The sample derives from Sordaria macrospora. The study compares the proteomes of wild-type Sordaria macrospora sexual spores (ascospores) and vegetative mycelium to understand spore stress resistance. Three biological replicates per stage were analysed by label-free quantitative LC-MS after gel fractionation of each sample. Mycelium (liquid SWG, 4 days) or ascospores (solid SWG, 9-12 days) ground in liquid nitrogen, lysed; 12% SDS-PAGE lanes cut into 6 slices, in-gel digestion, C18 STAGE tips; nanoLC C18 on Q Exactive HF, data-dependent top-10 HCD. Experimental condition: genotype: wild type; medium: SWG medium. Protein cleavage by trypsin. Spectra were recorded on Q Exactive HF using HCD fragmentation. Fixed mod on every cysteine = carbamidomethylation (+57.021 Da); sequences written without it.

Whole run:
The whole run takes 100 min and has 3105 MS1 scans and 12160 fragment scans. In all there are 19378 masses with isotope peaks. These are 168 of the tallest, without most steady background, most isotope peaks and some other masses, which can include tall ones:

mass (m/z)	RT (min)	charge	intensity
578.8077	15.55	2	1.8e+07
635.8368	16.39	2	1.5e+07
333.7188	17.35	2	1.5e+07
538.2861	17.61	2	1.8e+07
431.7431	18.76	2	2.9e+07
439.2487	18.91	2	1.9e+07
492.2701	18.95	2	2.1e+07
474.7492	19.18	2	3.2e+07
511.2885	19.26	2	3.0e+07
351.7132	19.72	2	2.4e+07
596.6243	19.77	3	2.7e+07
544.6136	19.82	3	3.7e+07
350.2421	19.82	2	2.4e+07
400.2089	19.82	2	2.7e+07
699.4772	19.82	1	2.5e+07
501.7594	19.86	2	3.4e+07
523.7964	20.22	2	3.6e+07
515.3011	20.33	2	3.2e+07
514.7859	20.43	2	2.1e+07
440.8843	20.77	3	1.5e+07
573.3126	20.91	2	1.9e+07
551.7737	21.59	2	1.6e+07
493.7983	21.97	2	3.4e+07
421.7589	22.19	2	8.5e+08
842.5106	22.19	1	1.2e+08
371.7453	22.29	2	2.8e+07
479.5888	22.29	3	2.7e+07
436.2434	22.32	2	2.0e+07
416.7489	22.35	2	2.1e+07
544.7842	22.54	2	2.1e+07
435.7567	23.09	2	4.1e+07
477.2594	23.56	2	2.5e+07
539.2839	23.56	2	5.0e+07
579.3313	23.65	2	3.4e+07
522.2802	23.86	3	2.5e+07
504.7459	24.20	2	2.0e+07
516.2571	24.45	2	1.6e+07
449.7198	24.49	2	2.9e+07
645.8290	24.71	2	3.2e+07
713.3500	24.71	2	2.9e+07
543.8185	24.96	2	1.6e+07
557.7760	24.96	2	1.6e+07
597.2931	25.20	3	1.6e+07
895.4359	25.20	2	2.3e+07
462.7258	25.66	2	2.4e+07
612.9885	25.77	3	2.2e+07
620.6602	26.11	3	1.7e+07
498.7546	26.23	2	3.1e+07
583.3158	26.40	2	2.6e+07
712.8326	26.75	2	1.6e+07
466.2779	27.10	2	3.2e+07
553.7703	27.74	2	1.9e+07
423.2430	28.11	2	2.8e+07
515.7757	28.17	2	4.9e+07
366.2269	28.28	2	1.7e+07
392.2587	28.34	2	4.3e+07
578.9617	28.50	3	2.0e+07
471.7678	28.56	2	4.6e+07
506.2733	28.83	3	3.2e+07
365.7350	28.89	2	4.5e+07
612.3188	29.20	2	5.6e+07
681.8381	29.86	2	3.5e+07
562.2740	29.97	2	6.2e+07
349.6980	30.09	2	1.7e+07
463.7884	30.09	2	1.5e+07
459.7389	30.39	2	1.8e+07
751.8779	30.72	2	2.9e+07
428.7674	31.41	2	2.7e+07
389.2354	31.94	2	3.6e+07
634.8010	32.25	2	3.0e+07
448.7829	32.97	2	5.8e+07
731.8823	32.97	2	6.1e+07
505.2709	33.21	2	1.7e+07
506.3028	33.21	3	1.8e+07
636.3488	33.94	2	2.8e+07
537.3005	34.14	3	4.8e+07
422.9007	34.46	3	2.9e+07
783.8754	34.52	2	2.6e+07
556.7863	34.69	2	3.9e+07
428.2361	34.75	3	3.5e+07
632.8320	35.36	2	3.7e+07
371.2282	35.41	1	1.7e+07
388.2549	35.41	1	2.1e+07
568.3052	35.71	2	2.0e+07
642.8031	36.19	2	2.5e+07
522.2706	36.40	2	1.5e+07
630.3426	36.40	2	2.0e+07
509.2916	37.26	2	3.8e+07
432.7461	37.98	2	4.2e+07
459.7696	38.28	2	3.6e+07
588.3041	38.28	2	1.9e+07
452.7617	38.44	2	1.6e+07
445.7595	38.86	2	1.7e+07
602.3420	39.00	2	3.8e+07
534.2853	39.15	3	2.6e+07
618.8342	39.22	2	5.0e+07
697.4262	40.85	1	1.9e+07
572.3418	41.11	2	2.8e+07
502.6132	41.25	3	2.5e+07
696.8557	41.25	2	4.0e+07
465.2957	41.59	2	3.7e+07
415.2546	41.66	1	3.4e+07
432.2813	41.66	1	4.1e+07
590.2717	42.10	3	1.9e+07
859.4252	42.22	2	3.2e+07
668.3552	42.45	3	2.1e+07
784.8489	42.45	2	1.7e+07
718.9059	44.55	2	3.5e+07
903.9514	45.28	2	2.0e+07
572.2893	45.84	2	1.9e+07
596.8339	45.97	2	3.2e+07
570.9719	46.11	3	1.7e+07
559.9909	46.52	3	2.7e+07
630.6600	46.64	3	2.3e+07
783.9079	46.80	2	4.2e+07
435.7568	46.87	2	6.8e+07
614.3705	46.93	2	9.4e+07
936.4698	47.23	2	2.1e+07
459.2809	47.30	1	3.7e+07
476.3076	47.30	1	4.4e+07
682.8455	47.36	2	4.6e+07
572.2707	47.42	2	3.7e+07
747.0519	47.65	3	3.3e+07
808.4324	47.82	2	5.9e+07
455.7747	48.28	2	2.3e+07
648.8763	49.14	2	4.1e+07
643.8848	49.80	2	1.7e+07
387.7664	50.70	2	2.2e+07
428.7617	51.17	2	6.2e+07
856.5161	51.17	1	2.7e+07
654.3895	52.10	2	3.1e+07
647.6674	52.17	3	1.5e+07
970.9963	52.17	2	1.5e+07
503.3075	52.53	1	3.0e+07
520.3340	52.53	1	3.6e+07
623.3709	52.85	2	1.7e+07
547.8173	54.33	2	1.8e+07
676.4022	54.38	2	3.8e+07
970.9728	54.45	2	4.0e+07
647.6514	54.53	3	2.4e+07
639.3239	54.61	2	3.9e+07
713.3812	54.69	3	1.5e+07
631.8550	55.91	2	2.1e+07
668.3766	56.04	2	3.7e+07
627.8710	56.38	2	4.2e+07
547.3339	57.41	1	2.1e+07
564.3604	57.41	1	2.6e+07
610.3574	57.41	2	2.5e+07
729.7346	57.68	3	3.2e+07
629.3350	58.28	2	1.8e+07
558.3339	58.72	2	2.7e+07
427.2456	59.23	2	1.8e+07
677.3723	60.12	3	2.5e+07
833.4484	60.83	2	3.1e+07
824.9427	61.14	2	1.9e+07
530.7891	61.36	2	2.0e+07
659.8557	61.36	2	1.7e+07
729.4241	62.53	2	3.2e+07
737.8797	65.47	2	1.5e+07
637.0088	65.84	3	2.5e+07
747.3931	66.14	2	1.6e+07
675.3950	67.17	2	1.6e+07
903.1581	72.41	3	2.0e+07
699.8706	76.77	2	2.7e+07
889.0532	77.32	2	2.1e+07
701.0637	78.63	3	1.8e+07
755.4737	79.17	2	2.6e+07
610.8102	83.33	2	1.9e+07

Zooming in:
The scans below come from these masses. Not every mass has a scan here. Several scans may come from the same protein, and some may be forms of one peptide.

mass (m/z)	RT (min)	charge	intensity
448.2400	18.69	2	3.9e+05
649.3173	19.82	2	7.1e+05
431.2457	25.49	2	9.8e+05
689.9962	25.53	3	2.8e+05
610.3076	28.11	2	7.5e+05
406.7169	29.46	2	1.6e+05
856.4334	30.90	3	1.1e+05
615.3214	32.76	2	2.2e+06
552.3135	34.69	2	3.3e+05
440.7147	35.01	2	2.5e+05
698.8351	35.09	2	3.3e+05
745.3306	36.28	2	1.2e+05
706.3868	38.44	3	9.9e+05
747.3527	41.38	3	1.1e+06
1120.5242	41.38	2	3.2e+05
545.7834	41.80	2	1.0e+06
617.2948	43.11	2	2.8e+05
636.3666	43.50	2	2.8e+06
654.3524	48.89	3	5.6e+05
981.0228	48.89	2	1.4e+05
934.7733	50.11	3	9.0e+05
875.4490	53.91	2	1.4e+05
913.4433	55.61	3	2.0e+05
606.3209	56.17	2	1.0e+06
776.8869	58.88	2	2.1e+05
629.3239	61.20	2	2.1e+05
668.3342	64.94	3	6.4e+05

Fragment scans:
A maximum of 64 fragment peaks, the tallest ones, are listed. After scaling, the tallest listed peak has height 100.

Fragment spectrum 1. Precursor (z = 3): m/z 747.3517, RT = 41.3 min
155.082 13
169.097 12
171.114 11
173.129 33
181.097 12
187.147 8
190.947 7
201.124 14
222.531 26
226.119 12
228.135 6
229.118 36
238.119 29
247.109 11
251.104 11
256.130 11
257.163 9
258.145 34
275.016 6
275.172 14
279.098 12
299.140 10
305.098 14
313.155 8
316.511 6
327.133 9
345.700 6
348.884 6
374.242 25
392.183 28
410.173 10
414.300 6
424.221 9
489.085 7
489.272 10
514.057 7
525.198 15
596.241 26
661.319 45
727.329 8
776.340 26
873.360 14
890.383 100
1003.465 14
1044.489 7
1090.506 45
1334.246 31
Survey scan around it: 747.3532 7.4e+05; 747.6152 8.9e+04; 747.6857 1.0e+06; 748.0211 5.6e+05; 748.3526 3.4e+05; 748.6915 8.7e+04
Candidates, best first:
* IDYYTAPTGPASINDGDDVQK (99%)
From: DCG1 protein (SMACR_06924, A0A8S8ZVU8)
Peak annotations: {"155.082": "internal GP", "169.097": "internal AP", "201.124": "a2", "226.119": "internal GPA", "228.135": "internal IN", "229.118": "b2", "238.119": "internal PTG-18", "251.104": "internal DY-28", "256.130": "internal PTG", "257.163": "y2-18", "258.145": "y2-17", "275.172": "y2", "279.098": "internal DY", "299.140": "internal YY-28", "327.133": "internal YY", "374.242": "y3", "392.183": "b3", "424.221": "internal PTGPA", "489.272": "y4", "661.319": "y6", "727.329": "b6", "776.340": "y7", "873.360": "y8-17", "890.383": "y8", "1003.465": "y9", "1090.506": "y10"}

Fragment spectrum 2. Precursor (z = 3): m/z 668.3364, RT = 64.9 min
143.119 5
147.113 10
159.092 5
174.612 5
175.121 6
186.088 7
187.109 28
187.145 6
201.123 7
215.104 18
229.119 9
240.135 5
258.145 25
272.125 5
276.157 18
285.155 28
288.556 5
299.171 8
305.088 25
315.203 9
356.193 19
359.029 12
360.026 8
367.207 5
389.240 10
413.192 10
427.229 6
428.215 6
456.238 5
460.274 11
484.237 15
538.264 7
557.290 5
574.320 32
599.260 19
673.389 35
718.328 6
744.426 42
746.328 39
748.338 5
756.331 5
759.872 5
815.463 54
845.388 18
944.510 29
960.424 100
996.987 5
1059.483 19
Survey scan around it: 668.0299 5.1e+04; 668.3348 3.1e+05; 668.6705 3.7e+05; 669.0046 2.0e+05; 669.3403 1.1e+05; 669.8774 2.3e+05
Candidates, best first:
* GFAHADFVDVEAAVNALEK (99%)
From: RRM domain-containing protein (SMACR_00491, A0A8S9A428)
Peak annotations: {"147.113": "y1", "186.088": "internal NA", "187.109": "internal VD-28", "201.123": "internal VE-28", "215.104": "internal VD", "229.119": "internal VE", "258.145": "y2-18", "272.125": "internal EAA", "276.157": "y2", "285.155": "internal AVN", "299.171": "internal NAL", "356.193": "internal AAVN", "389.240": "y3", "413.192": "b4", "428.215": "internal NALE", "456.238": "a5", "460.274": "y4", "484.237": "b5", "557.290": "y5-17", "574.320": "y5", "599.260": "b6", "673.389": "y6", "718.328": "a7", "744.426": "y7", "746.328": "b7", "815.463": "y8", "845.388": "b8", "944.510": "y9", "960.424": "b9", "1059.483": "b10"}

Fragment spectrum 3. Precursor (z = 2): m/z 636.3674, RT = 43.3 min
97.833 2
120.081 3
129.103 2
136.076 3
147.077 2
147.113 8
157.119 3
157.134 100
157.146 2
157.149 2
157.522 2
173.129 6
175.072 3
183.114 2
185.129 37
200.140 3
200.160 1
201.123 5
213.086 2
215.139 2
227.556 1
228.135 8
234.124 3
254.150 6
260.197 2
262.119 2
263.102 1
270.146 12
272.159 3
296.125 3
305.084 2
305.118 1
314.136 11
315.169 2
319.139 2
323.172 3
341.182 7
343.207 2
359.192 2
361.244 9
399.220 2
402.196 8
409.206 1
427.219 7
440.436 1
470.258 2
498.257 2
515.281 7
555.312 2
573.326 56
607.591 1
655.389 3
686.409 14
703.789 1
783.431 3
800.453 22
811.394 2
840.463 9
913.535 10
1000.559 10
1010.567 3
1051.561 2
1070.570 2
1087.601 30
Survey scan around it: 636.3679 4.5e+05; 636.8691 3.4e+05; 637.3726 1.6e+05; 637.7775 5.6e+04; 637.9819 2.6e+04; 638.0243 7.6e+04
Candidates, best first:
* AISSLNLPDTIK (99%)
From: DCG1 protein (SMACR_06924, A0A8S8ZVU8)
Peak annotations: {"129.103": "y1-18", "147.077": "internal SS-28", "147.113": "y1", "157.134": "a2", "173.129": "internal IS-28", "175.072": "internal SS", "183.114": "internal IS-18", "185.129": "b2", "200.140": "internal LN-28", "201.123": "internal IS", "213.086": "internal PD", "215.139": "internal TI", "228.135": "internal LN", "254.150": "b3-18", "260.197": "y2", "272.159": "b3", "296.125": "internal PDT-18", "314.136": "internal PDT", "315.169": "internal SLN", "341.182": "b4-18", "359.192": "b4", "361.244": "y3", "402.196": "internal SSLN", "427.219": "internal LPDT", "555.312": "y5-18", "573.326": "y5", "686.409": "y6", "783.431": "y7-17", "800.453": "y7", "913.535": "y8", "1000.559": "y9", "1070.570": "y10-17", "1087.601": "y10"}

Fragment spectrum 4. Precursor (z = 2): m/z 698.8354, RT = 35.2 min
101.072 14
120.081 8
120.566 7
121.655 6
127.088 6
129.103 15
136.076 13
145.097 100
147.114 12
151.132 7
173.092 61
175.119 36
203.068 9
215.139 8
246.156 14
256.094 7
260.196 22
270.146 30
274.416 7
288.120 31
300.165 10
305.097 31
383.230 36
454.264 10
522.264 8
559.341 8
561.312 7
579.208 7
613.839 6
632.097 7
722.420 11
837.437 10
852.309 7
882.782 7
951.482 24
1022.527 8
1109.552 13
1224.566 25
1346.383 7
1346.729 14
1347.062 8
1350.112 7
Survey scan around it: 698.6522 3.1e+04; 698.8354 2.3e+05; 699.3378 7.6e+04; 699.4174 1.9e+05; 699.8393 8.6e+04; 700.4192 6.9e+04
Candidates, best first:
* TADSANDYDALLK (99%)
From: NAD-dependent epimerase/dehydratase domain-containing protein (SMACR_08813, A0A8S8ZDX6)
Peak annotations: {"129.103": "y1-18", "136.076": "imm. Y", "145.097": "a2", "147.114": "y1", "173.092": "b2", "203.068": "internal DS", "260.196": "y2", "288.120": "b3", "559.341": "y5", "722.420": "y6", "837.437": "y7", "951.482": "y8", "1022.527": "y9", "1109.552": "y10", "1224.566": "y11"}

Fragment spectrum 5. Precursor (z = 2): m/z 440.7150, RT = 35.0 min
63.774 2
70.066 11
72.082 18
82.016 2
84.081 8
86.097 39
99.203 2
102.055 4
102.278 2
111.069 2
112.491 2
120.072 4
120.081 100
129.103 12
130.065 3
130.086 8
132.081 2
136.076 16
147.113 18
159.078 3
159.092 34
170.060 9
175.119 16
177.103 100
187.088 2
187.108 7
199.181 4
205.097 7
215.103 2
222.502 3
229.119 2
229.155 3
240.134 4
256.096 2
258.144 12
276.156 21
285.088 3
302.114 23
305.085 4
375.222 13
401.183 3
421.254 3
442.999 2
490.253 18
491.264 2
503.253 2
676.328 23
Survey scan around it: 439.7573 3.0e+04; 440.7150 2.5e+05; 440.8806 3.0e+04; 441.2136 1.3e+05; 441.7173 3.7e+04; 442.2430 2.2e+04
Candidates, best first:
* GFWDVEK (99%)
From: NAD-dependent epimerase/dehydratase domain-containing protein (SMACR_08813, A0A8S8ZDX6)
Peak annotations: {"72.082": "imm. V", "84.081": "imm. K-17", "102.055": "imm. E", "120.081": "imm. F", "129.103": "y1-18", "130.086": "y1-17", "147.113": "y1", "159.092": "imm. W", "177.103": "a2", "187.088": "b2-18", "187.108": "internal DV-28", "205.097": "b2", "215.103": "internal DV", "229.119": "internal VE", "258.144": "y2-18", "276.156": "y2", "302.114": "internal WD", "375.222": "y3", "401.183": "internal WDV", "490.253": "y4", "676.328": "y5"}

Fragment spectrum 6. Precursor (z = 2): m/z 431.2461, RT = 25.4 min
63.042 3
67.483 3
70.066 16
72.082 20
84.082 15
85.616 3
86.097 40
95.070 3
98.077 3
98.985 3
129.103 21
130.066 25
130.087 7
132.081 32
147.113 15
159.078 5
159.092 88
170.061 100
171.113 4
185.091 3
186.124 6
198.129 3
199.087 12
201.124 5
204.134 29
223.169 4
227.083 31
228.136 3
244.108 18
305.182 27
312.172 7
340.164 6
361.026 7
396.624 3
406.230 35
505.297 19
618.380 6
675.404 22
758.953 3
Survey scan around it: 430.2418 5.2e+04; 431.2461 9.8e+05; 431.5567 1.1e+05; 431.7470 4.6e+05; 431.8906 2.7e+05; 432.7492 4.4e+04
Candidates, best first:
* WGIVTTGK (99%)
From: DCG1 protein (SMACR_06924, A0A8S8ZVU8)
Peak annotations: {"72.082": "imm. V", "84.082": "imm. K-17", "86.097": "imm. L/I", "129.103": "y1-18", "130.087": "y1-17", "147.113": "y1", "159.078": "internal TG", "159.092": "imm. W", "171.113": "internal GI", "186.124": "y2-18", "201.124": "internal VT", "204.134": "y2", "244.108": "b2", "305.182": "y3", "406.230": "y4", "505.297": "y5", "618.380": "y6", "675.404": "y7"}

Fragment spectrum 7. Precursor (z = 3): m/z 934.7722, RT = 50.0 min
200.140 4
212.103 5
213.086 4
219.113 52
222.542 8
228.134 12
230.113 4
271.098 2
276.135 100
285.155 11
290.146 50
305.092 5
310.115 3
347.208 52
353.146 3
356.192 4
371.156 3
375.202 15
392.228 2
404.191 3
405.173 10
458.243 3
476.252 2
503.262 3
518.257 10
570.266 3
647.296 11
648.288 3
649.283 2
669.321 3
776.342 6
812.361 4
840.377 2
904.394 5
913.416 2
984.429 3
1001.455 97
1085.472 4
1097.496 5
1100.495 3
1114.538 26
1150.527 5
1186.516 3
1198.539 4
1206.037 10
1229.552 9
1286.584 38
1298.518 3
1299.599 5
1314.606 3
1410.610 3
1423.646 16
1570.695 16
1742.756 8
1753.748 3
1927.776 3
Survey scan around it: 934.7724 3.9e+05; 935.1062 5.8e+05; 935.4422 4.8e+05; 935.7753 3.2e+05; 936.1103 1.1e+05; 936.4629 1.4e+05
Candidates, best first:
* FAGVQTTGLNAGDFHGDIPQEEIDDR (99%)
From: DCG1 protein (SMACR_06924, A0A8S8ZVU8)
Peak annotations: {"200.140": "internal VQ-28", "212.103": "internal QT-18", "219.113": "b2", "228.134": "internal VQ", "230.113": "internal QT", "276.135": "b3", "285.155": "internal GVQ", "290.146": "y2", "310.115": "internal HGD", "347.208": "a4", "356.192": "internal AGVQ", "375.202": "b4", "405.173": "y3", "503.262": "b5", "518.257": "y4", "647.296": "y5", "776.342": "y6", "904.394": "y7", "984.429": "y8-17", "1001.455": "y8", "1114.538": "y9", "1150.527": "y21^2+", "1206.037": "y22-17^2+", "1286.584": "y11", "1314.606": "b25^2+", "1423.646": "y12", "1742.756": "y15"}

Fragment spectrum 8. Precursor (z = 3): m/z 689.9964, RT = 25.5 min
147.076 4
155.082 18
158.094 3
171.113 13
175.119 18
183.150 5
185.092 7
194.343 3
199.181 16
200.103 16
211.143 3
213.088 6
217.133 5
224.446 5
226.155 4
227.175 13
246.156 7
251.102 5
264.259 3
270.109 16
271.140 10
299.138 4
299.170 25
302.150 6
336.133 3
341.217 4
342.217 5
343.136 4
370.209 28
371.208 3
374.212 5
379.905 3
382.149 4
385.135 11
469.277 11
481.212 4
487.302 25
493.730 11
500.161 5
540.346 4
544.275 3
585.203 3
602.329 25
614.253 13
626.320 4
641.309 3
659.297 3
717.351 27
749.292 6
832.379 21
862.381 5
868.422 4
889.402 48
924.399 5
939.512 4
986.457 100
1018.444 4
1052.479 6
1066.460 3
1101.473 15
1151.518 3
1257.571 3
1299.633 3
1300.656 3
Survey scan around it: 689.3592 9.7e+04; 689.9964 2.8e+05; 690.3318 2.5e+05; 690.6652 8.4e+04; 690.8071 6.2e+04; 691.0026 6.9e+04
Candidates, best first:
* VAQAVGGGGGGGVDPGDDDLQAR (99%)
From: DOA4-independent degradation protein 4 (SMACR_01872, A0A8S8ZT75)
Peak annotations: {"155.082": "internal PG", "158.094": "y1-17", "171.113": "b2", "175.119": "y1", "185.092": "internal DP-28", "200.103": "internal AQ", "213.088": "internal DP", "246.156": "y2", "270.109": "internal DPG", "271.140": "internal AQA", "299.170": "b3", "370.209": "b4", "374.212": "y3", "385.135": "internal DPGD", "469.277": "b5", "487.302": "y4", "493.730": "y9^2+", "500.161": "internal PGDDD", "602.329": "y5", "717.351": "y6", "832.379": "y7", "868.422": "b12", "889.402": "y8", "986.457": "y9", "1101.473": "y10", "1257.571": "y12"}

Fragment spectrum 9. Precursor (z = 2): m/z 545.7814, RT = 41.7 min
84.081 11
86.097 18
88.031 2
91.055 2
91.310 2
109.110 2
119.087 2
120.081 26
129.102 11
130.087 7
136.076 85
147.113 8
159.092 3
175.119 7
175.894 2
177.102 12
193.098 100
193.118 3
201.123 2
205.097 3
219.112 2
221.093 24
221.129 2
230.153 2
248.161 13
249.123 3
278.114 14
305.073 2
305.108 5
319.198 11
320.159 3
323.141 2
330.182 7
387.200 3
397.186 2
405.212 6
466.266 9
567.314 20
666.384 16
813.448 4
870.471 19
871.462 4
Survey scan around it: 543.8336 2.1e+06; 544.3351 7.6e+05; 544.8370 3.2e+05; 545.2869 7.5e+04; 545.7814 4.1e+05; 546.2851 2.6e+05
Candidates, best first:
* GYGFVTFATK (99%)
From: RRM domain-containing protein (SMACR_00491, A0A8S9A428)
Peak annotations: {"84.081": "imm. K-17", "120.081": "imm. F", "129.102": "y1-18", "130.087": "y1-17", "136.076": "imm. Y", "147.113": "y1", "177.102": "internal GF-28", "193.098": "a2", "201.123": "internal VT", "205.097": "internal GF", "219.112": "internal FA", "221.093": "b2", "221.129": "internal TF-28", "230.153": "y2-18", "248.161": "y2", "249.123": "internal TF", "278.114": "b3", "319.198": "y3", "320.159": "internal TFA", "405.212": "internal GFVT", "466.266": "y4", "567.314": "y5", "666.384": "y6", "813.448": "y7", "870.471": "y8"}

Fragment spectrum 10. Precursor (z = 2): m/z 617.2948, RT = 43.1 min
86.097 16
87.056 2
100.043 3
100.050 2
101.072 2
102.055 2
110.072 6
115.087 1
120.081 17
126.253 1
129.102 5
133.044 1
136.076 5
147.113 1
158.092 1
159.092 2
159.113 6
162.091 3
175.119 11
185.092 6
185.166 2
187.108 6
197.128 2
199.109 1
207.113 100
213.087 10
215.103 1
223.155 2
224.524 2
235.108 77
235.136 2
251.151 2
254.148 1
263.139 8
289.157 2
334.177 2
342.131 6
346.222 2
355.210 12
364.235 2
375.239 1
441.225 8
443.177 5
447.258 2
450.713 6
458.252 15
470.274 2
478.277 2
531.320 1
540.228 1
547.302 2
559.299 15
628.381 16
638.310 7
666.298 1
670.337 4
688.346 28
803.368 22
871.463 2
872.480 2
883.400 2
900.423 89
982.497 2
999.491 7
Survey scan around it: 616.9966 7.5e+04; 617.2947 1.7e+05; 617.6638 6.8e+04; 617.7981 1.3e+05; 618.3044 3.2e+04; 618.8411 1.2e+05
Candidates, best first:
* SFVPDETPWR (90%)
From: Haloacid dehalogenase (SMACR_03106, A0A8S8ZY02)
Peak annotations: {"102.055": "imm. E", "120.081": "imm. F", "158.092": "y1-17", "159.092": "imm. W", "175.119": "y1", "185.092": "internal PD-28", "197.128": "internal VP", "199.109": "internal TP", "207.113": "a2", "213.087": "internal PD", "235.108": "b2", "334.177": "b3", "342.131": "internal PDE", "441.225": "y3-17", "443.177": "internal PDET", "450.713": "y7^2+", "458.252": "y3", "540.228": "internal PDETP", "559.299": "y4", "670.337": "y5-18", "688.346": "y5", "803.368": "y6", "883.400": "y7-17", "900.423": "y7", "999.491": "y8"}

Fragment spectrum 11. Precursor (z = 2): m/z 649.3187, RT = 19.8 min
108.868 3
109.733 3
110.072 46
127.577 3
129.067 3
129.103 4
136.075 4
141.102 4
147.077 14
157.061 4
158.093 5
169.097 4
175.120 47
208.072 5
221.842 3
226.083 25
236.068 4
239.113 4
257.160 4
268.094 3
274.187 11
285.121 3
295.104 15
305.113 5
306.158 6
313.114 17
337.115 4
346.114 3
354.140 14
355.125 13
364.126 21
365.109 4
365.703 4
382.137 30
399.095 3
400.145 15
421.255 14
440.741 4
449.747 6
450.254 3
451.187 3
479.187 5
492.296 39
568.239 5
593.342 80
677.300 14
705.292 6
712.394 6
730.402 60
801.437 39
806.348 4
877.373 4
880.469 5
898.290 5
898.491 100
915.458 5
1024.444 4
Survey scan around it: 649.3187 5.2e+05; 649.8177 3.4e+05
Candidates, best first:
* (-17.03)-QNSSPAHTAFVR (99%)
From: RRM domain-containing protein (SMACR_00491, A0A8S9A428)
Peak annotations: {"110.072": "imm. H", "141.102": "internal PA-28", "158.093": "y1-17", "169.097": "internal PA", "175.120": "y1", "208.072": "b2-18", "226.083": "b2", "239.113": "internal HT", "257.160": "y2-17", "274.187": "y2", "285.121": "a3", "295.104": "b3-18", "306.158": "internal PAH", "313.114": "b3", "365.703": "y6^2+", "382.137": "b4-18", "400.145": "b4", "421.255": "y3", "440.741": "y8-18^2+", "449.747": "y8^2+", "479.187": "b5-18", "492.296": "y4", "568.239": "b6", "593.342": "y5", "677.300": "a7", "705.292": "b7", "712.394": "y6-18", "730.402": "y6", "801.437": "y7", "806.348": "b8", "877.373": "b9", "880.469": "y8-18", "898.491": "y8", "1024.444": "b10"}

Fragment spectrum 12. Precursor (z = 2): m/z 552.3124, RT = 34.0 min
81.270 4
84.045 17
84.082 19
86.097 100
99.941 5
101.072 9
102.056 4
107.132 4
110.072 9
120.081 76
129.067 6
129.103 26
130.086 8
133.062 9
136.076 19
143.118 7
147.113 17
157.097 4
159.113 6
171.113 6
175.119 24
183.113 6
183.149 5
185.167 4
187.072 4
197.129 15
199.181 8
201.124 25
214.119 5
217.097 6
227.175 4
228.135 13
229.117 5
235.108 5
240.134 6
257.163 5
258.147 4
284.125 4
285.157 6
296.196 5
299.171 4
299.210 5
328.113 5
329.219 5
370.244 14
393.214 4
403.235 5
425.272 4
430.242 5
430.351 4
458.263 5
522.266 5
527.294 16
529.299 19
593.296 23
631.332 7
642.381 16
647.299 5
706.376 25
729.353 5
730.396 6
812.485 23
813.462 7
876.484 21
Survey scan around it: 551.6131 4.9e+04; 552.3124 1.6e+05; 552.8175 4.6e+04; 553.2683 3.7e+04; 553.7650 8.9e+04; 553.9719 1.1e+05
Candidates, best first:
* AGVGLLAEM(+15.99)VK (99%)
From: DCG1 protein (SMACR_06924, A0A8S8ZVU8)
Peak annotations: {"84.045": "imm. E-18", "84.082": "imm. K-17", "86.097": "imm. L/I", "101.072": "a2", "102.056": "imm. E", "129.067": "b2", "129.103": "y1-18", "130.086": "y1-17", "147.113": "y1", "214.119": "internal GVG", "228.135": "b3", "257.163": "a4", "285.157": "b4", "329.219": "y3-64", "393.214": "y3", "458.263": "y4-64", "522.266": "y4", "529.299": "y5-64", "593.296": "y5", "642.381": "y6-64", "706.376": "y6", "812.485": "y8-64", "876.484": "y8"}

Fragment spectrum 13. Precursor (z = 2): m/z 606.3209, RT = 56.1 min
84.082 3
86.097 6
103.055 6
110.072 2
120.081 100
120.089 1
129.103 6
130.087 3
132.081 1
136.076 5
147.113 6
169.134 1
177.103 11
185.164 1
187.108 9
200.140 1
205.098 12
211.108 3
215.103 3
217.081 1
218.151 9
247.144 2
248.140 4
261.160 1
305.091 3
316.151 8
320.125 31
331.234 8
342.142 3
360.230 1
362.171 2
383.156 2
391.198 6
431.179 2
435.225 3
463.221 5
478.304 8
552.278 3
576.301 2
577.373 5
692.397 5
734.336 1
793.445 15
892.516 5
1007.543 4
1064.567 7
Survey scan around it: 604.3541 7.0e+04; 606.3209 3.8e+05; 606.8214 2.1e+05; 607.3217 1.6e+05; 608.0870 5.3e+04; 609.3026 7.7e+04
Candidates, best first:
* FGDVTDVFLAK (99%)
From: RRM domain-containing protein (SMACR_00491, A0A8S9A428)
Peak annotations: {"84.082": "imm. K-17", "86.097": "imm. L/I", "120.081": "imm. F", "129.103": "y1-18", "130.087": "y1-17", "147.113": "y1", "177.103": "a2", "187.108": "internal DV-28", "200.140": "y2-18", "205.098": "b2", "215.103": "internal DV", "217.081": "internal TD", "218.151": "y2", "247.144": "internal VF", "261.160": "internal FL", "316.151": "internal DVT", "320.125": "b3", "331.234": "y3", "360.230": "internal VFL", "362.171": "internal DVF", "431.179": "internal DVTD", "463.221": "internal TDVF", "478.304": "y4", "577.373": "y5", "692.397": "y6", "734.336": "b7", "793.445": "y7", "892.516": "y8", "1007.543": "y9", "1064.567": "y10"}

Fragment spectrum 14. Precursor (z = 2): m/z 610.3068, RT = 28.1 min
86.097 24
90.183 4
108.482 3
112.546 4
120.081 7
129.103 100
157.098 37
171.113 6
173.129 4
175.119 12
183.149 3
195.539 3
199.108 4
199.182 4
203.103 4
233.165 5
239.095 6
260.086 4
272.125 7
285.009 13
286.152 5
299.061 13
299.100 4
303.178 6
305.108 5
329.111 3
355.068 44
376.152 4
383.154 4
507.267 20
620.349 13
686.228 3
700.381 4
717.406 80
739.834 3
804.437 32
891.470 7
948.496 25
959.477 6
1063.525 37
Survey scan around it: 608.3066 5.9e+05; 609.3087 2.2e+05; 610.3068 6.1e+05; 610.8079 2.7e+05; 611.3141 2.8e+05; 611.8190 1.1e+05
Candidates, best first:
* GVDGSSPLGFQR (99%)
From: Haloacid dehalogenase (SMACR_03106, A0A8S8ZY02)
Peak annotations: {"86.097": "imm. L/I", "120.081": "imm. F", "129.103": "a2", "157.098": "b2", "171.113": "internal LG", "175.119": "y1", "260.086": "internal DGS", "272.125": "b3", "286.152": "y2-17", "303.178": "y2", "507.267": "y4", "620.349": "y5", "700.381": "y6-17", "717.406": "y6", "804.437": "y7", "891.470": "y8", "948.496": "y9", "1063.525": "y10"}

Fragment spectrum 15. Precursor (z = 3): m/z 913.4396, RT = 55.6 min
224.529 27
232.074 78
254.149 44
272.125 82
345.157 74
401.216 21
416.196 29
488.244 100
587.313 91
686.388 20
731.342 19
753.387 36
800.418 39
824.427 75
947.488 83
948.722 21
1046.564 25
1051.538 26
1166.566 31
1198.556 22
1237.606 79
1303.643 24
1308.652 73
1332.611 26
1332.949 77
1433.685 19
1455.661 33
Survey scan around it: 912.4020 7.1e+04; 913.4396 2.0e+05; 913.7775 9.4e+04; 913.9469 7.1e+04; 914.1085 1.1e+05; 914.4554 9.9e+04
Candidates, best first:
* ACLAAVENSDKFEGAEVFNVVSPER (90%)
From: NAD-dependent epimerase/dehydratase domain-containing protein (SMACR_08813, A0A8S8ZDX6)
Peak annotations: {"232.074": "b2", "345.157": "b3", "401.216": "y3", "416.196": "b4", "488.244": "y4", "587.313": "y5", "686.388": "y6", "800.418": "y7", "947.488": "y8", "1046.564": "y9", "1303.643": "y12"}

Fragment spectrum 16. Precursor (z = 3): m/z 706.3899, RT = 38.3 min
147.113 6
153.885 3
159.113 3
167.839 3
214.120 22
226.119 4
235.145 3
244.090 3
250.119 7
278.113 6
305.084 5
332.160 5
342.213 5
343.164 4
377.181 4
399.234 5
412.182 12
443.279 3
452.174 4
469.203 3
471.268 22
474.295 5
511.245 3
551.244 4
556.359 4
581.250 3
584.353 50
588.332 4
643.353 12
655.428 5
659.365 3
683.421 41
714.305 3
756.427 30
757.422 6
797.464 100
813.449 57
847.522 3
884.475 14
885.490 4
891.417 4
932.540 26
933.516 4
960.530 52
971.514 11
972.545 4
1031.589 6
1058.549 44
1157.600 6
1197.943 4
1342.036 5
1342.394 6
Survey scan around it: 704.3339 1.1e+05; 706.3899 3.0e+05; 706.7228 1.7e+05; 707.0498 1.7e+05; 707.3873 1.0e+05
Candidates, best first:
* RGASVIVNYVSSAGPANEVVK (90%)
From: Putative tetrahydroxynaphthalene reductase (teh, A7DWM4)
Peak annotations: {"147.113": "y1", "214.120": "internal VN", "226.119": "internal AGP", "250.119": "internal NY-28", "278.113": "internal NY", "342.213": "b7^2+", "343.164": "internal NEV", "377.181": "internal VNY", "399.234": "b8^2+", "412.182": "internal PANE", "471.268": "b5", "474.295": "y4", "556.359": "a6", "584.353": "b6", "588.332": "y5", "655.428": "a7", "659.365": "y6", "683.421": "b7", "756.427": "y7", "797.464": "b8", "813.449": "y8", "884.475": "y9", "960.530": "b9", "971.514": "y10", "1058.549": "y11", "1157.600": "y12"}

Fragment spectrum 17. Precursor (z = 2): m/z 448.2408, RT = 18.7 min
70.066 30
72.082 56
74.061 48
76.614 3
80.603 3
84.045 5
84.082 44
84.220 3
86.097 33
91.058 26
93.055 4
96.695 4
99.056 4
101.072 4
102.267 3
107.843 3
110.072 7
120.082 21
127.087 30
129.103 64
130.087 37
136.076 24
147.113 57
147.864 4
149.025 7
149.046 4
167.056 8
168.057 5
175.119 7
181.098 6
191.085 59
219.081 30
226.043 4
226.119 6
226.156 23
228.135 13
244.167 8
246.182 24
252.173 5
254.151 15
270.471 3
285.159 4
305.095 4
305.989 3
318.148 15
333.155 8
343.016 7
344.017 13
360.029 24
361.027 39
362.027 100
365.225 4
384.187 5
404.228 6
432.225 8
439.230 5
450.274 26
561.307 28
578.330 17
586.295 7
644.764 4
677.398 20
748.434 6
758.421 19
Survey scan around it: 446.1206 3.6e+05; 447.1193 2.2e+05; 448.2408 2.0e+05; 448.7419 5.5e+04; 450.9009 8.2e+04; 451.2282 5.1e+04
Candidates, best first:
* M(+15.99)AVQGFVK (99%)
From: Putative tetrahydroxynaphthalene reductase (teh, A7DWM4)
Peak annotations: {"72.082": "imm. V", "84.045": "imm. Q-17", "84.082": "imm. K-17", "101.072": "imm. Q", "120.082": "imm. F", "129.103": "y1-18", "130.087": "y1-17", "147.113": "y1", "191.085": "a2", "219.081": "b2", "246.182": "y2", "254.151": "b3-64", "285.159": "internal VQG", "318.148": "b3", "333.155": "internal QGF", "432.225": "internal VQGF", "439.230": "precursor-18^2+", "450.274": "y4", "561.307": "y5-17", "578.330": "y5", "586.295": "b6-64", "677.398": "y6", "748.434": "y7"}

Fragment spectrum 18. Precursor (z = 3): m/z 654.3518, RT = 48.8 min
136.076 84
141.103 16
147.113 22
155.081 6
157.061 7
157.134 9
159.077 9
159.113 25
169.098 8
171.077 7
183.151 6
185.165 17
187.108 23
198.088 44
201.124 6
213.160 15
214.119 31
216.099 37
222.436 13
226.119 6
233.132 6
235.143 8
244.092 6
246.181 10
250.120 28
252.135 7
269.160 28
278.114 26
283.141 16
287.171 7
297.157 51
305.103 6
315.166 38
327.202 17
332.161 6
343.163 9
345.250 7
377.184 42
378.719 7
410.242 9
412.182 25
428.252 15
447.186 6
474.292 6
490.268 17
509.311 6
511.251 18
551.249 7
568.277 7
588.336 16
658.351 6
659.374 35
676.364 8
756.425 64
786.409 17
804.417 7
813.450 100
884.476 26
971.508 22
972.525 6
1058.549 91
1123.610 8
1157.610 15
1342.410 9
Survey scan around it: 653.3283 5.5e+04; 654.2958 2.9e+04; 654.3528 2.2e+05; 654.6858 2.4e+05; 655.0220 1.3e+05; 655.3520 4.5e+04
Compared with scan 16, this peptide measures about 156.11 Da lighter. Shared peaks include that scan's y5, y6, y7, y8, y9, y10, y11 and y12. Moved by the same mass: scan 16's b9 to 804.417 (b8 here).
Candidates, best first:
* GASVIVNYVSSAGPANEVVK (99%)
From: Putative tetrahydroxynaphthalene reductase (teh, A7DWM4)
Peak annotations: {"136.076": "imm. Y", "141.103": "internal PA-28", "147.113": "y1", "155.081": "internal GP", "159.077": "internal AS", "159.113": "internal SV-28", "169.098": "internal PA", "185.165": "internal VI-28", "187.108": "internal SV", "198.088": "b3-18", "213.160": "internal VI", "214.119": "internal VN", "216.099": "b3", "226.119": "internal AGP", "244.092": "internal NE", "246.181": "y2", "250.120": "internal NY-28", "278.114": "internal NY", "283.141": "internal PAN", "287.171": "a4", "297.157": "b4-18", "315.166": "b4", "327.202": "internal IVN", "343.163": "internal NEV", "345.250": "y3", "377.184": "internal VNY", "378.719": "y7^2+", "410.242": "b5-18", "412.182": "internal PANE", "428.252": "b5", "474.292": "y4", "490.268": "internal IVNY", "509.311": "b6-18", "511.251": "internal PANEV", "588.336": "y5", "659.374": "y6", "756.425": "y7", "786.409": "b8-18", "804.417": "b8", "813.450": "y8", "884.476": "y9", "971.508": "y10", "972.525": "b10-18", "1058.549": "y11", "1157.610": "y12"}

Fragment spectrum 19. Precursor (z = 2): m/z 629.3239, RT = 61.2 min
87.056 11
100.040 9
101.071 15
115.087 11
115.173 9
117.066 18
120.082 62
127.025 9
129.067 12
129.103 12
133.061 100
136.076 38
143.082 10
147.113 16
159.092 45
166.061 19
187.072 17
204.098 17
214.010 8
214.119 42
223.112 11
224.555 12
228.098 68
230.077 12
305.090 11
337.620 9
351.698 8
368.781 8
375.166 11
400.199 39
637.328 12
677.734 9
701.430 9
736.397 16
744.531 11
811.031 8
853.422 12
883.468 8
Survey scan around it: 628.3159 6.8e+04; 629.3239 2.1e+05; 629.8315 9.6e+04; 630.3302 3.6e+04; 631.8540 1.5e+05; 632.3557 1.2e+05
Candidates, best first:
* (+27.99)-AQFFVGQAAYK (85%)
From: Putative tetrahydroxynaphthalene reductase (teh, A7DWM4)
Peak annotations: {"100.040": "b1", "101.071": "imm. Q", "120.082": "imm. F", "129.103": "y1-18", "136.076": "imm. Y", "147.113": "y1", "228.098": "b2", "375.166": "b3", "637.328": "y6", "736.397": "y7", "883.468": "y8"}

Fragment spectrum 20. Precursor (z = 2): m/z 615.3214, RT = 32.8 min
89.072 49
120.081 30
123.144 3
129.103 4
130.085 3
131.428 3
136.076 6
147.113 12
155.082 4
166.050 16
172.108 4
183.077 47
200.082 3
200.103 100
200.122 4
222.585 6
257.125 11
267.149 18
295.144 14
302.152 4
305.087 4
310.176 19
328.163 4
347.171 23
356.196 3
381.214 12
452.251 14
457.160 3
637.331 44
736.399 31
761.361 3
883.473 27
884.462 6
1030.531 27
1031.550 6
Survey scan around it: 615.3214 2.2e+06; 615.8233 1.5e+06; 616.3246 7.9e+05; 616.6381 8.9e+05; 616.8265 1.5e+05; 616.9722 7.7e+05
Against scan 19, this peptide measures about 28.00 Da lighter. Shared peaks include scan 19's y1, y6, y7 and y8.
Candidates, best first:
* AQFFVGQAAYK (99%)
From: Putative tetrahydroxynaphthalene reductase (teh, A7DWM4)
Peak annotations: {"120.081": "imm. F", "129.103": "y1-18", "130.085": "y1-17", "136.076": "imm. Y", "147.113": "y1", "172.108": "a2", "183.077": "b2-17", "200.103": "b2", "257.125": "internal GQA", "267.149": "internal FF-28", "295.144": "internal FF", "310.176": "y2", "328.163": "internal GQAA", "347.171": "b3", "356.196": "internal VGQA", "381.214": "y3", "452.251": "y4", "637.331": "y6", "736.399": "y7", "761.361": "b7-17", "883.473": "y8", "1030.531": "y9"}

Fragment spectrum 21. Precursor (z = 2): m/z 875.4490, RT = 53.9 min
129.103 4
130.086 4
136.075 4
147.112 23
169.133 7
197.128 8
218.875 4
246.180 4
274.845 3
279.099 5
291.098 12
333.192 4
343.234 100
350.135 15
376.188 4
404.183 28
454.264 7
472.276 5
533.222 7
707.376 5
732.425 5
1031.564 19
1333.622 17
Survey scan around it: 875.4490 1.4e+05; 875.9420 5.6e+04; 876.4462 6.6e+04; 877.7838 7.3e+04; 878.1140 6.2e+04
Candidates, best first: unknown

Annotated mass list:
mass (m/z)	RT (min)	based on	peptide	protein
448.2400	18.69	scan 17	M(+15.99)AVQGFVK	teh
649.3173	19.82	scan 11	(-17.03)-QNSSPAHTAFVR	RRM domain-containing protein (A0A8S9A428)
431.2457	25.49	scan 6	WGIVTTGK	DCG1 protein (A0A8S8ZVU8)
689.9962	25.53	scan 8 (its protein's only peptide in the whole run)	VAQAVGGGGGGGVDPGDDDLQAR	DOA4-independent degradation protein 4 (A0A8S8ZT75) (rests on one peptide)
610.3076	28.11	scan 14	GVDGSSPLGFQR	Haloacid dehalogenase (A0A8S8ZY02)
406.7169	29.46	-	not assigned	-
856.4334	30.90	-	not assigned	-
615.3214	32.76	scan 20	AQFFVGQAAYK	teh
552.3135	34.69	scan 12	AGVGLLAEM(+15.99)VK	DCG1 protein (A0A8S8ZVU8)
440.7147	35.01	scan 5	GFWDVEK	NAD-dependent epimerase/dehydratase domain-containing protein (A0A8S8ZDX6)
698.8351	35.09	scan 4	TADSANDYDALLK	NAD-dependent epimerase/dehydratase domain-containing protein (A0A8S8ZDX6)
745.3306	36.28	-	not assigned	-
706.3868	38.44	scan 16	RGASVIVNYVSSAGPANEVVK	teh
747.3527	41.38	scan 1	IDYYTAPTGPASINDGDDVQK	DCG1 protein (A0A8S8ZVU8)
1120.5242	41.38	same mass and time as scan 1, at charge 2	IDYYTAPTGPASINDGDDVQK	DCG1 protein (A0A8S8ZVU8)
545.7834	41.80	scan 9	GYGFVTFATK	RRM domain-containing protein (A0A8S9A428)
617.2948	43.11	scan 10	SFVPDETPWR	Haloacid dehalogenase (A0A8S8ZY02)
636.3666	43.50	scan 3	AISSLNLPDTIK	DCG1 protein (A0A8S8ZVU8)
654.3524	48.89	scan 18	GASVIVNYVSSAGPANEVVK	teh
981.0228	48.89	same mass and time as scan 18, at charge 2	GASVIVNYVSSAGPANEVVK	teh
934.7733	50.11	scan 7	FAGVQTTGLNAGDFHGDIPQEEIDDR	DCG1 protein (A0A8S8ZVU8)
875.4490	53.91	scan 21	not assigned	-
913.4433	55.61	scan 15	ACLAAVENSDKFEGAEVFNVVSPER	NAD-dependent epimerase/dehydratase domain-containing protein (A0A8S8ZDX6)
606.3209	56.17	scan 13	FGDVTDVFLAK	RRM domain-containing protein (A0A8S9A428)
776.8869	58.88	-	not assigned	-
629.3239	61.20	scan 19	(+27.99)-AQFFVGQAAYK	teh
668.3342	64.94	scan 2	GFAHADFVDVEAAVNALEK	RRM domain-containing protein (A0A8S9A428)

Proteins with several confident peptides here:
- Scans 1, 3, 6, 7 and 12: 5 peptides of DCG1 protein (SMACR_06924, A0A8S8ZVU8). These scans cover residues 69-101, 134-141, 171-196 and 251-261 of its 268 residues.
- Scans 2, 9, 11 and 13: 4 peptides of RRM domain-containing protein (SMACR_00491, A0A8S9A428). These scans cover residues 373-384, 402-412, 420-429 and 482-500 of its 601 residues.
- Scans 4, 5 and 15: 3 peptides of NAD-dependent epimerase/dehydratase domain-containing protein (SMACR_08813, A0A8S8ZDX6). These scans cover residues 48-60, 209-233 and 266-272 of its 285 residues.
- Scans 10 and 14: 2 peptides of Haloacid dehalogenase (SMACR_03106, A0A8S8ZY02). These scans cover residues 92-101 and 177-188 of its 297 residues.
- Scans 16, 17, 18, 19 and 20: 4 peptides of Putative tetrahydroxynaphthalene reductase (teh, A7DWM4). These scans cover residues 35-55, 126-136 and 168-175 of its 268 residues.